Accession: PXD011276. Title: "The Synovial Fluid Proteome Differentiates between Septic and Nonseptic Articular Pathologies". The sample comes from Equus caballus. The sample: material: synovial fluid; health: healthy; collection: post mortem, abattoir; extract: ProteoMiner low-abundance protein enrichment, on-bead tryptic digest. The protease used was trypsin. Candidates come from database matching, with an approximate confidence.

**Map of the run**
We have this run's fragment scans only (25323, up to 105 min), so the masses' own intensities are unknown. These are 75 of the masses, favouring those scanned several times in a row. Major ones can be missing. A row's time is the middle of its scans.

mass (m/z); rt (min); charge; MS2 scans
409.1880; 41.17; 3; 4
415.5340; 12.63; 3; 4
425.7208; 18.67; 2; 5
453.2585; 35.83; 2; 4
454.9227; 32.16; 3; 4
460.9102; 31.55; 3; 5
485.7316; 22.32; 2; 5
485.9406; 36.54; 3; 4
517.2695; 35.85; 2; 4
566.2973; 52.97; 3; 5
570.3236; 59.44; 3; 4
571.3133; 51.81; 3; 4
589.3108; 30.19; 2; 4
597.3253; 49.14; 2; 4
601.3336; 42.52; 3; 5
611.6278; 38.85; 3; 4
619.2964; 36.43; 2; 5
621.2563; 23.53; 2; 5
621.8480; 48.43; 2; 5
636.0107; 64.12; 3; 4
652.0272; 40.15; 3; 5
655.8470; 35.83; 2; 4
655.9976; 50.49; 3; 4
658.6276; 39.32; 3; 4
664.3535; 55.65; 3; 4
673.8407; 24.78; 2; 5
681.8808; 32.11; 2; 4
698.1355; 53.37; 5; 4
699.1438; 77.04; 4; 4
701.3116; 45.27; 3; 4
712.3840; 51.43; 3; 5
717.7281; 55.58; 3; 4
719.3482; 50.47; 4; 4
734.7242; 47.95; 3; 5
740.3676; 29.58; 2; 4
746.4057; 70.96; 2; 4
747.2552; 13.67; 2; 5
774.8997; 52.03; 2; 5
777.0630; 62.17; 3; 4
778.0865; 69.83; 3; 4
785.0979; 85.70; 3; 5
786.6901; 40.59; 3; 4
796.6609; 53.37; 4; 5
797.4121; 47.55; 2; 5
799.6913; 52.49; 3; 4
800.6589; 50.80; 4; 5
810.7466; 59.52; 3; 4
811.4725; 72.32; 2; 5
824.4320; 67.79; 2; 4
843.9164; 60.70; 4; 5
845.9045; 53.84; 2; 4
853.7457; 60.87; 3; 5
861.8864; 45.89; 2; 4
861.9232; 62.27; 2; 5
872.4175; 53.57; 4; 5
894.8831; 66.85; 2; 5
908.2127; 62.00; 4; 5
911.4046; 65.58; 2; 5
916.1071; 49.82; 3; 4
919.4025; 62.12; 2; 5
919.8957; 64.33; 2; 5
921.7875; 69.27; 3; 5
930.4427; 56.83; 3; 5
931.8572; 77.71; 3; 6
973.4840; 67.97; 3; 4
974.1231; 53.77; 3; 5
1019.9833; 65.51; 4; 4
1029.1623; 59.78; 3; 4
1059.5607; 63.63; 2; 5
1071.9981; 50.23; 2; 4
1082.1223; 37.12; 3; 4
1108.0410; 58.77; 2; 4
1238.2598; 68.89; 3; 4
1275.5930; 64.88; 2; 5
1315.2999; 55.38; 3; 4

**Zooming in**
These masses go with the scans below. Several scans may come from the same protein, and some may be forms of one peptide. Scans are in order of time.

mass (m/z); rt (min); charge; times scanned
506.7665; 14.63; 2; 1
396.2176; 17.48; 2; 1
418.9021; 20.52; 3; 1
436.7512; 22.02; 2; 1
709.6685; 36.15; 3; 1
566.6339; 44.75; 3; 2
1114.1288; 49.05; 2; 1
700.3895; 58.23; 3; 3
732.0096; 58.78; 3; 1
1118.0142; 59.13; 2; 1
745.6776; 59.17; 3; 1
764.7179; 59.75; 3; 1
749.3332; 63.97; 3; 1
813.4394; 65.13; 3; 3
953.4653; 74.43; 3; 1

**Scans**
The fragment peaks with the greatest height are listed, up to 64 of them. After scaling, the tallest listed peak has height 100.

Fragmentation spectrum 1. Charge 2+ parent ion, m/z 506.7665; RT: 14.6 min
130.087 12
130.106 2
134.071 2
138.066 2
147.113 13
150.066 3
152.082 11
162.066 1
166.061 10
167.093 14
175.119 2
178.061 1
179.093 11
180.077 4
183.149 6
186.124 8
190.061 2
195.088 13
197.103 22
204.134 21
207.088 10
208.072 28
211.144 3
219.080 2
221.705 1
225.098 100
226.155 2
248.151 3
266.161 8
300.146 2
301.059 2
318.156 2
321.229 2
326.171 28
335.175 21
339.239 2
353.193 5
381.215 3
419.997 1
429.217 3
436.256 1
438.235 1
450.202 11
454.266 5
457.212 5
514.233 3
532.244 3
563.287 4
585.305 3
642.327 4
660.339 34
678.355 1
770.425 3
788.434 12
Top candidate: SHKPLDMGK (99%)
Protein: C4a anaphylatoxin (LOC100059239, A0A9L0R7H5)
Assigned peaks: 225.098 b2 | 660.339 y6 | 326.171 int(PLD) | 197.103 a2 | 335.175 y3 | 204.134 y2 | 147.113 y1 | 788.434 y7 | 130.087 y1-NH3 | 450.202 y4 | 207.088 b2-H2O | 266.161 int(HK) | 186.124 y2-H2O | 183.149 int(PL-CO) | 457.212 int(PLDM) | 454.266 int(KPLD) | 353.193 b3 | 642.327 y6-H2O | 563.287 y5 | 211.144 int(PL) | 514.233 int(PLDMG) | 770.425 y7-H2O | 339.239 int(KPL) | 226.155 int(KP) | 678.355 b6

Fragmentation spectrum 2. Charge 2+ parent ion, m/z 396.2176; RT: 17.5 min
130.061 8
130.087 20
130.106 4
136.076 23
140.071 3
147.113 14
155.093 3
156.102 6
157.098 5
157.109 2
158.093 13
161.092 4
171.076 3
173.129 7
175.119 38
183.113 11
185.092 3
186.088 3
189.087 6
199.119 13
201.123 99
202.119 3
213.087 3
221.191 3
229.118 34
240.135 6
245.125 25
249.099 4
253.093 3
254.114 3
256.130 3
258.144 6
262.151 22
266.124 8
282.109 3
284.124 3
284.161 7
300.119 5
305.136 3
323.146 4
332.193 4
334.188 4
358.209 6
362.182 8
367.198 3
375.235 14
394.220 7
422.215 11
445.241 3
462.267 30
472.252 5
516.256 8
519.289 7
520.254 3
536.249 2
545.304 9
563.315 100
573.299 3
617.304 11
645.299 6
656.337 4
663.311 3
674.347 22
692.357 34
Top candidate: VETSISR (99%)
Protein: C4a anaphylatoxin (LOC100059239, A0A9L0R7H5)
Assigned peaks: 563.315 y5 | 201.123 a2 | 175.119 y1 | 229.118 b2 | 692.357 y6 | 462.267 y4 | 245.125 y2-NH3 | 262.151 y2 | 674.347 y6-H2O | 375.235 y3 | 158.093 y1-NH3 | 545.304 y5-H2O | 358.209 y3-NH3 | 189.087 int(TS) | 161.092 int(TS-CO) | 171.076 int(TS-H2O) | 445.241 y4-NH3 | 157.109 y1-H2O

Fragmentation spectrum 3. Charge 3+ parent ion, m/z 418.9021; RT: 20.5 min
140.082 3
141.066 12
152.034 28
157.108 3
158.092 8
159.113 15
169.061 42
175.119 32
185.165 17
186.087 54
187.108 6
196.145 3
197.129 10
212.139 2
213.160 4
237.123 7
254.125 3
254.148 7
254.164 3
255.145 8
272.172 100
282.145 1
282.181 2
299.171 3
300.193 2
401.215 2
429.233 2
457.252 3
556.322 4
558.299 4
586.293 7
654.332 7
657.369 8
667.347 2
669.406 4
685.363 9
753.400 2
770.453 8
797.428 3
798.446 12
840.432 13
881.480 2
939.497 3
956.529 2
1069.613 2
Top candidate: GQIVSVNREPR (99%)
Protein: C4a anaphylatoxin (LOC100059239, A0A9L0R7H5)
Assigned peaks: 272.172 y2 | 186.087 b2 | 169.061 b2-NH3 | 175.119 y1 | 185.165 int(IV-CO) | 159.113 int(VS-CO) | 840.432 y7-NH3 | 158.092 a2 | 255.145 y2-NH3 | 654.332 y5-NH3 | 187.108 int(VS) | 213.160 int(IV) | 939.497 y8-NH3 | 254.164 y2-H2O | 457.252 int(SVNR) | 299.171 b3 | 157.108 y1-H2O | 1069.613 y9 | 429.233 y7++ | 956.529 y8 | 282.181 int(IVS-H2O) | 753.400 y6-NH3 | 401.215 y3 | 300.193 int(IVS) | 282.145 b3-NH3

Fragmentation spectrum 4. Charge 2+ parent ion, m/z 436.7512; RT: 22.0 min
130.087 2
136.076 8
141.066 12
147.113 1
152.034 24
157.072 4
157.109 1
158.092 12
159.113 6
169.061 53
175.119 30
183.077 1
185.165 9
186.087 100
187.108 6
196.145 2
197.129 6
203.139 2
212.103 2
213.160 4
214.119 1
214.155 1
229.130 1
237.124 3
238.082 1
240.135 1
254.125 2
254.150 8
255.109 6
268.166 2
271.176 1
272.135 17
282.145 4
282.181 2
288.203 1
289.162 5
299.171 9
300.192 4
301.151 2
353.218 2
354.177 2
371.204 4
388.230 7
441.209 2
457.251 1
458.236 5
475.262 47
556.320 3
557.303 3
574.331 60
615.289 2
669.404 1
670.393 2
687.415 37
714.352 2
Compared with scan 3, the neutral mass is about 382.20 Da lighter. Shared peaks include scan 3's b2, b3 and y1. Shifted by that mass: that scan's y8 to 574.331 (y5 here), y9 to 687.415 (y6 here).
Top candidate: GQIVSVNR (99%)
Protein: C4a anaphylatoxin (LOC100059239, A0A9L0R7H5)
Assigned peaks: 186.087 b2 | 574.331 y5 | 169.061 b2-NH3 | 475.262 y4 | 687.415 y6 | 175.119 y1 | 272.135 y2-NH3 | 158.092 a2 | 185.165 int(IV-CO) | 299.171 b3 | 388.230 y3 | 159.113 int(VS-CO) | 187.108 int(VS) | 289.162 y2 | 458.236 y4-NH3 | 300.192 int(IVS) | 213.160 int(IV) | 371.204 y3-NH3 | 282.145 b3-NH3 | 557.303 y5-NH3 | 556.320 y5-H2O | 282.181 int(IVS-H2O) | 670.393 y6-NH3 | 301.151 int(SVN) | 669.404 y6-H2O | 457.251 y4-H2O | 157.109 y1-H2O | 214.119 int(VN) | 271.176 a3 | 229.130 y4-H2O++

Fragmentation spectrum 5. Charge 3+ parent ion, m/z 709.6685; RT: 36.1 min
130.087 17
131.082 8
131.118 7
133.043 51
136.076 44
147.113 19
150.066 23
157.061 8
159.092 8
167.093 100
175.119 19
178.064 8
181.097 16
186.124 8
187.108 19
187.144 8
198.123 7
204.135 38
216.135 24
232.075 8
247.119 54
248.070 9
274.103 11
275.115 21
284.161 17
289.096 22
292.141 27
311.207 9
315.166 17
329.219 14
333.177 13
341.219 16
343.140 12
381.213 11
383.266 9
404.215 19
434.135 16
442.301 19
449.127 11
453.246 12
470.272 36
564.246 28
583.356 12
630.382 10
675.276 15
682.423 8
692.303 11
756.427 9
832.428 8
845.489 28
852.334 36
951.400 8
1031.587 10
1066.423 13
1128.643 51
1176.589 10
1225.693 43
Top candidate: SKLLSTLC(cam)SADVC(cam)QC(cam)AEGK (99%)
Protein: C4a anaphylatoxin (LOC100059239, A0A9L0R7H5)
Assigned peaks: 167.093 y3++ | 133.043 C(cam) immonium | 204.135 y2 | 852.334 y7 | 564.246 y5 | 216.135 b2 | 147.113 y1 | 442.301 b4 | 187.108 y2-NH3 | 404.215 y4 | 315.166 y3-H2O | 130.087 y1-NH3 | 434.135 int(C(cam)SAD) | 675.276 y6-NH3 | 329.219 b3 | 333.177 y3 | 1066.423 y9 | 449.127 int(C(cam)QC(cam)) | 274.103 int(SAD) | 692.303 y6 | 630.382 b6 | 1176.589 b11 | 311.207 b3-H2O | 186.124 y2-H2O | 951.400 y8 | 198.123 b2-H2O

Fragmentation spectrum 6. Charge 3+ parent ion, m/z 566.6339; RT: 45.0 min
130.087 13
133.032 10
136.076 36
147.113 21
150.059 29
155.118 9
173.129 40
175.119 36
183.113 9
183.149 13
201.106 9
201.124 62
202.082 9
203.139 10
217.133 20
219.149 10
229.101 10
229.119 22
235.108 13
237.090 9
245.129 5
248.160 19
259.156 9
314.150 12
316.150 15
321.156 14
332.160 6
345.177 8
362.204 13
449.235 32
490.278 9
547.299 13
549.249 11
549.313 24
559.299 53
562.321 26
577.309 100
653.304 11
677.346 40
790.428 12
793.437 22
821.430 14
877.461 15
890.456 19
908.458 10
Top candidate: RFVSSPFSLDLSNTK (99%)
Protein: C4a anaphylatoxin (LOC100059239, A0A9L0R7H5)
Assigned peaks: 577.309 b5 | 201.124 int(SL) | 559.299 b5-H2O | 173.129 int(SL-CO) | 677.346 y6 | 449.235 y4 | 562.321 y5 | 549.313 a5 | 229.119 int(LD) | 793.437 a7 | 147.113 y1 | 217.133 int(PF-CO) | 890.456 b8-H2O | 248.160 y2 | 316.150 int(SLD) | 877.461 y8 | 821.430 b7 | 235.108 int(FS) | 362.204 y3 | 130.087 y1-NH3 | 790.428 y7 | 314.150 int(SPF-H2O) | 908.458 b8 | 202.082 int(SN) | 490.278 b4 | 183.113 int(SL-H2O) | 345.177 y3-NH3 | 332.160 int(SPF) | 245.129 int(PF)

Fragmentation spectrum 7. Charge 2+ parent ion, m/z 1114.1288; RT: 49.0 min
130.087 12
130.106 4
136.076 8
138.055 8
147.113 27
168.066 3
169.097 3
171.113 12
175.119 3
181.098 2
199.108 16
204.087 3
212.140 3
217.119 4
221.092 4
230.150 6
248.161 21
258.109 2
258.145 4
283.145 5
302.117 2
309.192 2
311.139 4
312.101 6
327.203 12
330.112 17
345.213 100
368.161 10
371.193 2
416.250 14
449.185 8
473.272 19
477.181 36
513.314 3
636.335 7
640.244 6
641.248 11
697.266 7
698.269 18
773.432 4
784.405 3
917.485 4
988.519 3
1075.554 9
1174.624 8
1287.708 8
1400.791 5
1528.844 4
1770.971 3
Top candidate: KTVQELQLLVSAGSPYPAVAR (90%)
Protein: C4a anaphylatoxin (LOC100059239, A0A9L0R7H5)
Assigned peaks: 1075.554 y11 | 136.076 Y immonium | 1174.624 y12 | 1287.708 y13 | 230.150 b2 | 1400.791 y14 | 917.485 y9 | 773.432 y7 | 1528.844 y15 | 175.119 y1 | 513.314 y5 | 988.519 y10 | 1770.971 y17 | 212.140 b2-H2O

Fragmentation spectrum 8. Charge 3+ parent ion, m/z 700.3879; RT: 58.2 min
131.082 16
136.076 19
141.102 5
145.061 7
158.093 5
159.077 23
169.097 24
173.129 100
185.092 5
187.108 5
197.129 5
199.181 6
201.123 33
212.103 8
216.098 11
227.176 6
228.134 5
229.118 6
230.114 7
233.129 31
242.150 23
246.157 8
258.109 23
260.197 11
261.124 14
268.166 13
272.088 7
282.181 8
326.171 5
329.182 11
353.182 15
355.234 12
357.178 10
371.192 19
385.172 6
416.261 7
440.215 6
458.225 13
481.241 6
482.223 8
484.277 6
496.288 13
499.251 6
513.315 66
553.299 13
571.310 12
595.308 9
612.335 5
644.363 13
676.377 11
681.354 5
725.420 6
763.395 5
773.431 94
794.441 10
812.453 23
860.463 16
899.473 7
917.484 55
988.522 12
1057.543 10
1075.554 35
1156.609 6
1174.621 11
Compared with scan 7, this peptide measures about 128.10 Da lighter. Shared peaks include that scan's y5, y7, y9, y10, y11 and y12.
Top candidate: TVQELQLLVSAGSPYPAVAR (99%)
Protein: C4a anaphylatoxin (LOC100059239, A0A9L0R7H5)
Assigned peaks: 173.129 a2 | 773.431 y7 | 513.315 y5 | 917.484 y9 | 1075.554 y11 | 201.123 b2 | 233.129 int(PY-CO) | 169.097 int(PA) | 812.453 b7 | 159.077 int(SA) | 242.150 int(LQ) | 258.109 int(QE) | 136.076 Y immonium | 371.192 int(QEL) | 131.082 int(SA-CO) | 860.463 y8 | 353.182 int(QEL-H2O) | 261.124 int(PY) | 553.299 b5-H2O | 644.363 y13++ | 268.166 int(PAV) | 496.288 y5-NH3 | 458.225 b4 | 571.310 b5 | 988.522 y10 | 355.234 int(LQL) | 329.182 b3 | 216.098 int(SAG) | 1174.621 y12 | 676.377 y6 | 1057.543 y11-H2O | 357.178 int(VQE) | 794.441 b7-H2O | 246.157 y2 | 145.061 int(GS) | 899.473 y9-H2O | 230.114 int(QE-CO) | 416.261 y4 | 499.251 int(QELQ) | 199.181 int(LL-CO) | 484.277 int(ELQL) | 227.176 int(LL) | 440.215 b4-H2O | 1156.609 y12-H2O | 228.134 int(VQ) | 187.108 int(VS) | 141.102 int(PA-CO) | 158.093 y1-NH3 | 185.092 int(SP) | 681.354 b6-H2O

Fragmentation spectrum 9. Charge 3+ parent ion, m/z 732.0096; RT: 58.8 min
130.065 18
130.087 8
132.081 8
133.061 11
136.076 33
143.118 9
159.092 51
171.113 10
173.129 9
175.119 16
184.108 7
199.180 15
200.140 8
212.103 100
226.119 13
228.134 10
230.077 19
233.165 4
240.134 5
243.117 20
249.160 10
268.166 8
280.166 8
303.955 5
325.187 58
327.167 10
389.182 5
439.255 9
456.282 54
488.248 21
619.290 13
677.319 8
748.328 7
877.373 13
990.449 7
Top candidate: PQYLLDSNSWIEEMPSER (90%)
Protein: C4a anaphylatoxin (LOC100059239, A0A9L0R7H5)
Assigned peaks: 159.092 W immonium | 136.076 Y immonium | 488.248 y4 | 175.119 y1 | 877.373 y7 | 226.119 b2 | 619.290 y5 | 748.328 y6 | 990.449 y8 | 389.182 b3

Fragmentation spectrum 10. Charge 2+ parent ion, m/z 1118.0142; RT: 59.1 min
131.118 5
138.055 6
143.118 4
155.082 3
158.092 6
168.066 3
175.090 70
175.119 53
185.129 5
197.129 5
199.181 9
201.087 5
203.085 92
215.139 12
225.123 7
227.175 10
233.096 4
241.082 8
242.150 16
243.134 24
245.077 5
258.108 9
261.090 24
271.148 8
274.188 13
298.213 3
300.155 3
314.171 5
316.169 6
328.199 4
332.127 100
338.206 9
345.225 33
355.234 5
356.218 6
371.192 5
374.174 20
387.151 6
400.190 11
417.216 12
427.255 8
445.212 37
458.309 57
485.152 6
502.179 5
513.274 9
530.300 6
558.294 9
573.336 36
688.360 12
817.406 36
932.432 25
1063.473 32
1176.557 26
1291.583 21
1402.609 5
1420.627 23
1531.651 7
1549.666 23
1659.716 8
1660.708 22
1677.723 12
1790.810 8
Top candidate: AMELLQEEDLMDEDDIAVR (99%)
Protein: C4a anaphylatoxin (LOC100059239, A0A9L0R7H5)
Assigned peaks: 332.127 b3 | 203.085 b2 | 175.090 a2 | 458.309 y4 | 175.119 y1 | 445.212 b4 | 573.336 y5 | 817.406 y7 | 345.225 y3 | 1063.473 y9 | 1176.557 y10 | 932.432 y8 | 243.134 int(EL) | 261.090 int(ME) | 1420.627 y12 | 1549.666 y13 | 1660.708 y14-NH3 | 1291.583 y11 | 374.174 int(MEL) | 242.150 int(LQ) | 274.188 y2 | 417.216 a4 | 215.139 int(EL-CO) | 688.360 y6 | 1677.723 y14 | 227.175 int(LL) | 338.206 int(ELL-H2O) | 199.181 int(LL-CO) | 558.294 b5 | 258.108 int(QE) | 1659.716 y14-H2O | 1790.810 y15 | 1531.651 y13-H2O | 225.123 int(EL-H2O) | 356.218 int(ELL) | 530.300 a5 | 387.151 int(QEE) | 158.092 y1-NH3 | 371.192 int(LQE) | 185.129 int(IA) | 355.234 int(LLQ) | 502.179 int(QEED) | 1402.609 y12-H2O | 245.077 int(ED) | 233.096 int(ME-CO) | 328.199 y3-NH3 | 300.155 int(DIA)

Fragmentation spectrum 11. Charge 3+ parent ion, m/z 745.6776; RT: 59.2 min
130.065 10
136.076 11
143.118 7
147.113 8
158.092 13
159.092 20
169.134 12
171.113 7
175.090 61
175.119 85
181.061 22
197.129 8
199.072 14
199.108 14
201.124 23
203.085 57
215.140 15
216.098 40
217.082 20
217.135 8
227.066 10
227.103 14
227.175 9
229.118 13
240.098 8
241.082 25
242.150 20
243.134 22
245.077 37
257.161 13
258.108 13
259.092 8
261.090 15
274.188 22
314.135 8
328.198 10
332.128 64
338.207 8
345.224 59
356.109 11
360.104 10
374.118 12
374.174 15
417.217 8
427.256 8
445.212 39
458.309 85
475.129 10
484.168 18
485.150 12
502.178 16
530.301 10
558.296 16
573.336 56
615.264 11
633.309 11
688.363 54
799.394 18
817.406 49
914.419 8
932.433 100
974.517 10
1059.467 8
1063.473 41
The same neutral mass as scan 10, in a different charge state and at about the same time. Shared peaks include scan 10's y2, y3, y4, y5, y6, y7, y8 and y9.
Top candidate: AMELLQEEDLMDEDDIAVR (99%)
Protein: C4a anaphylatoxin (LOC100059239, A0A9L0R7H5)
Assigned peaks: 932.433 y8 | 175.119 y1 | 458.309 y4 | 332.128 b3 | 175.090 a2 | 345.224 y3 | 203.085 b2 | 573.336 y5 | 688.363 y6 | 817.406 y7 | 1063.473 y9 | 445.212 b4 | 245.077 int(ED) | 241.082 int(EE-H2O) | 201.124 int(DL-CO) | 274.188 y2 | 243.134 int(EL) | 242.150 int(LQ) | 217.082 int(ED-CO) | 799.394 y7-H2O | 502.178 int(QEED) | 558.296 b5 | 215.140 int(EL-CO) | 374.174 int(MEL) | 261.090 int(ME) | 229.118 int(DL) | 257.161 y2-NH3 | 158.092 y1-NH3 | 258.108 int(QE) | 374.118 int(EED) | 356.109 int(EED-H2O) | 227.066 int(ED-H2O) | 328.198 y3-NH3 | 475.129 int(DEDD) | 360.104 int(DED) | 530.301 a5 | 227.175 int(LL) | 914.419 y8-H2O | 259.092 int(EE) | 240.098 int(QE-H2O) | 1059.467 b9 | 417.217 a4 | 171.113 int(AV) | 143.118 int(AV-CO)

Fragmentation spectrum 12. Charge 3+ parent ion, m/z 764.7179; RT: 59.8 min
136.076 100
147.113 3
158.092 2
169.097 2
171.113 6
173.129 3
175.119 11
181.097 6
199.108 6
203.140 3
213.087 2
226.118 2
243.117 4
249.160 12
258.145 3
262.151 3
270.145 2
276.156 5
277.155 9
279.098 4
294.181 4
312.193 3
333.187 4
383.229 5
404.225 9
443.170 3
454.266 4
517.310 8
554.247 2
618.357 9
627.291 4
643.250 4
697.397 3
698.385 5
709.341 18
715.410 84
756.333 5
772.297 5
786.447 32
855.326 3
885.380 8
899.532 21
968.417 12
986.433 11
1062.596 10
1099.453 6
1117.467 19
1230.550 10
Top candidate: LPQGC(cam)AEQ(deam)TMLYLAPTLAASR (98%)
Protein: C4a anaphylatoxin (LOC100059239, A0A9L0R7H5)
Assigned peaks: 136.076 Y immonium | 715.410 y7 | 786.447 y8 | 899.532 y9 | 1117.467 b10 | 249.160 int(LY-CO) | 968.417 b9-H2O | 175.119 y1 | 986.433 b9 | 1230.550 b11 | 1062.596 y10 | 404.225 y4 | 618.357 y6 | 277.155 int(LY) | 517.310 y5 | 885.380 b8 | 199.108 int(PT) | 181.097 int(PT-H2O) | 1099.453 b10-H2O | 171.113 int(PT-CO) | 756.333 b7 | 698.385 y7-NH3 | 383.229 int(LAPT) | 643.250 int(PQGC(cam)AE) | 294.181 int(PTL-H2O) | 454.266 int(PTLAA) | 627.291 b6 | 333.187 y3 | 443.170 int(PQGC(cam)) | 697.397 y7-H2O | 262.151 y2 | 312.193 int(PTL) | 158.092 y1-NH3 | 169.097 int(AP) | 226.118 int(PQ) | 270.145 int(APT)

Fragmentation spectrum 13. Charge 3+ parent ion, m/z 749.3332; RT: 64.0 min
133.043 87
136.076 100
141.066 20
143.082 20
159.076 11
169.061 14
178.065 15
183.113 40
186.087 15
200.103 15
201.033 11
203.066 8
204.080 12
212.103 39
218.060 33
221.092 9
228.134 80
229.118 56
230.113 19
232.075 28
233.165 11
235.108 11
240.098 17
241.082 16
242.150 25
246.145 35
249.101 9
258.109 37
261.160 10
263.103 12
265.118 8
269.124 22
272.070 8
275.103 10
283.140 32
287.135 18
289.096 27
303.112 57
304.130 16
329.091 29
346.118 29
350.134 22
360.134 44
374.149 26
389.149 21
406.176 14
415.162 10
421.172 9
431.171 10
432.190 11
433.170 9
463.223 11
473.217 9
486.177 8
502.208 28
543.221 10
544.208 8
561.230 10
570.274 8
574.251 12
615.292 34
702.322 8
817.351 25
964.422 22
Top candidate: AAC(cam)AQLSDFLQEYGTQGC(cam)QV (99%)
Protein: C4a anaphylatoxin (LOC100059239, A0A9L0R7H5)
Assigned peaks: 136.076 Y immonium | 133.043 C(cam) immonium | 228.134 y2-H2O | 303.112 b3 | 229.118 y2-NH3 | 360.134 int(C(cam)AQ) | 246.145 y2 | 615.292 b6 | 346.118 int(QGC(cam)) | 502.208 b5 | 374.149 b4 | 817.351 b8 | 269.124 int(GTQ-H2O) | 350.134 int(SDF) | 964.422 b9 | 389.149 y3-NH3 | 143.082 b2 | 287.135 int(GTQ) | 406.176 y3 | 431.171 int(AC(cam)AQ) | 421.172 int(QEY) | 473.217 int(C(cam)AQL) | 702.322 b7

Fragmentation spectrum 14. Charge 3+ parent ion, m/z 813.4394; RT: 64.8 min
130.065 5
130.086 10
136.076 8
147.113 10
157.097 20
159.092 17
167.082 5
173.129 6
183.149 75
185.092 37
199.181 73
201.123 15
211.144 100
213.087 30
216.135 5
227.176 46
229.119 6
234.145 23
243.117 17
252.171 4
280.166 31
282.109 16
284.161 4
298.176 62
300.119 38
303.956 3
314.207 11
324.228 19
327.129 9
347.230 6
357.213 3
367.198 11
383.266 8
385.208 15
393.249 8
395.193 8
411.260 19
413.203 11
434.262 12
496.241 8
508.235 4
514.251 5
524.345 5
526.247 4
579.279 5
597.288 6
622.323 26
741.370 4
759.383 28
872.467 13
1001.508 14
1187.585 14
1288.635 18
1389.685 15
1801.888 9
Top candidate: LLSPLLPDSLTTWEIHGMSLSK (99%)
Protein: C4a anaphylatoxin (LOC100059239, A0A9L0R7H5)
Assigned peaks: 199.181 a2 | 298.176 int(LSP) | 227.176 b2 | 300.119 int(PDS) | 280.166 int(LSP-H2O) | 759.383 y7 | 622.323 y6 | 234.145 y2 | 411.260 b4 | 324.228 int(PLL) | 1288.635 y11 | 159.092 W immonium | 282.109 int(PDS-H2O) | 1389.685 y12 | 1187.585 y10 | 1001.508 y9 | 872.467 y8 | 434.262 y4 | 314.207 b3 | 413.203 int(LPDS) | 147.113 y1 | 130.086 y1-NH3 | 1801.888 y16 | 393.249 b4-H2O | 383.266 a4 | 347.230 y3 | 514.251 int(PDSLT) | 216.135 y2-H2O | 524.345 b5 | 741.370 y7-H2O

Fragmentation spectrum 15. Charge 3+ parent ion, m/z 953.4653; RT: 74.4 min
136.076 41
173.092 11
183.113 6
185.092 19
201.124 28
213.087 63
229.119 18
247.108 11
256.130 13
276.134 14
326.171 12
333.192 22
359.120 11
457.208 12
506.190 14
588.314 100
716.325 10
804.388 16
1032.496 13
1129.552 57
Top candidate: EVYTATSIFQDDFVIPDISEPGTWK (90%)
Protein: C4a anaphylatoxin (LOC100059239, A0A9L0R7H5)
Assigned peaks: 588.314 y5 | 213.087 int(PD) | 1129.552 y10 | 136.076 Y immonium | 201.124 a2 | 333.192 y2 | 185.092 int(PD-CO) | 229.119 b2 | 804.388 y7 | 276.134 int(FQ) | 506.190 int(FQDD) | 1032.496 y9 | 256.130 int(PGT) | 326.171 int(IPD) | 173.092 int(TA) | 359.120 int(QDD)

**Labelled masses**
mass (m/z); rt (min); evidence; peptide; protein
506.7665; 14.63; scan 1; SHKPLDMGK; C4a anaphylatoxin (A0A9L0R7H5)
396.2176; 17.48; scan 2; VETSISR; C4a anaphylatoxin (A0A9L0R7H5)
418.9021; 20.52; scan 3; GQIVSVNREPR; C4a anaphylatoxin (A0A9L0R7H5)
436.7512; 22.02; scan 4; GQIVSVNR; C4a anaphylatoxin (A0A9L0R7H5)
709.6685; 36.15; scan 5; SKLLSTLC(cam)SADVC(cam)QC(cam)AEGK; C4a anaphylatoxin (A0A9L0R7H5)
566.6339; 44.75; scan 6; RFVSSPFSLDLSNTK; C4a anaphylatoxin (A0A9L0R7H5)
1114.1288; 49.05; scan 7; KTVQELQLLVSAGSPYPAVAR; C4a anaphylatoxin (A0A9L0R7H5)
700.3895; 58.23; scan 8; TVQELQLLVSAGSPYPAVAR; C4a anaphylatoxin (A0A9L0R7H5)
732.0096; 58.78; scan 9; PQYLLDSNSWIEEMPSER; C4a anaphylatoxin (A0A9L0R7H5)
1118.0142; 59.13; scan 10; AMELLQEEDLMDEDDIAVR; C4a anaphylatoxin (A0A9L0R7H5)
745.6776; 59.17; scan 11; AMELLQEEDLMDEDDIAVR; C4a anaphylatoxin (A0A9L0R7H5)
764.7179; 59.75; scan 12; LPQGC(cam)AEQ(deam)TMLYLAPTLAASR; C4a anaphylatoxin (A0A9L0R7H5)
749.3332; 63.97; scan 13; AAC(cam)AQLSDFLQEYGTQGC(cam)QV; C4a anaphylatoxin (A0A9L0R7H5)
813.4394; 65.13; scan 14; LLSPLLPDSLTTWEIHGMSLSK; C4a anaphylatoxin (A0A9L0R7H5)
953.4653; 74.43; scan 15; EVYTATSIFQDDFVIPDISEPGTWK; C4a anaphylatoxin (A0A9L0R7H5)

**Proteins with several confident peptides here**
- Scans 1, 2, 3, 4, 5, 6, 7, 8, 9, 10, 11, 12, 13, 14 and 15: 14 peptides of C4a anaphylatoxin (LOC100059239, A0A9L0R7H5). These scans cover residues 190-214, 361-375, 438-458, 513-523, 615-623, 757-775, 794-815, 1006-1026, 1168-1174, 1576-1594, 1699-1716 and 1725-1744 of its 1744 residues.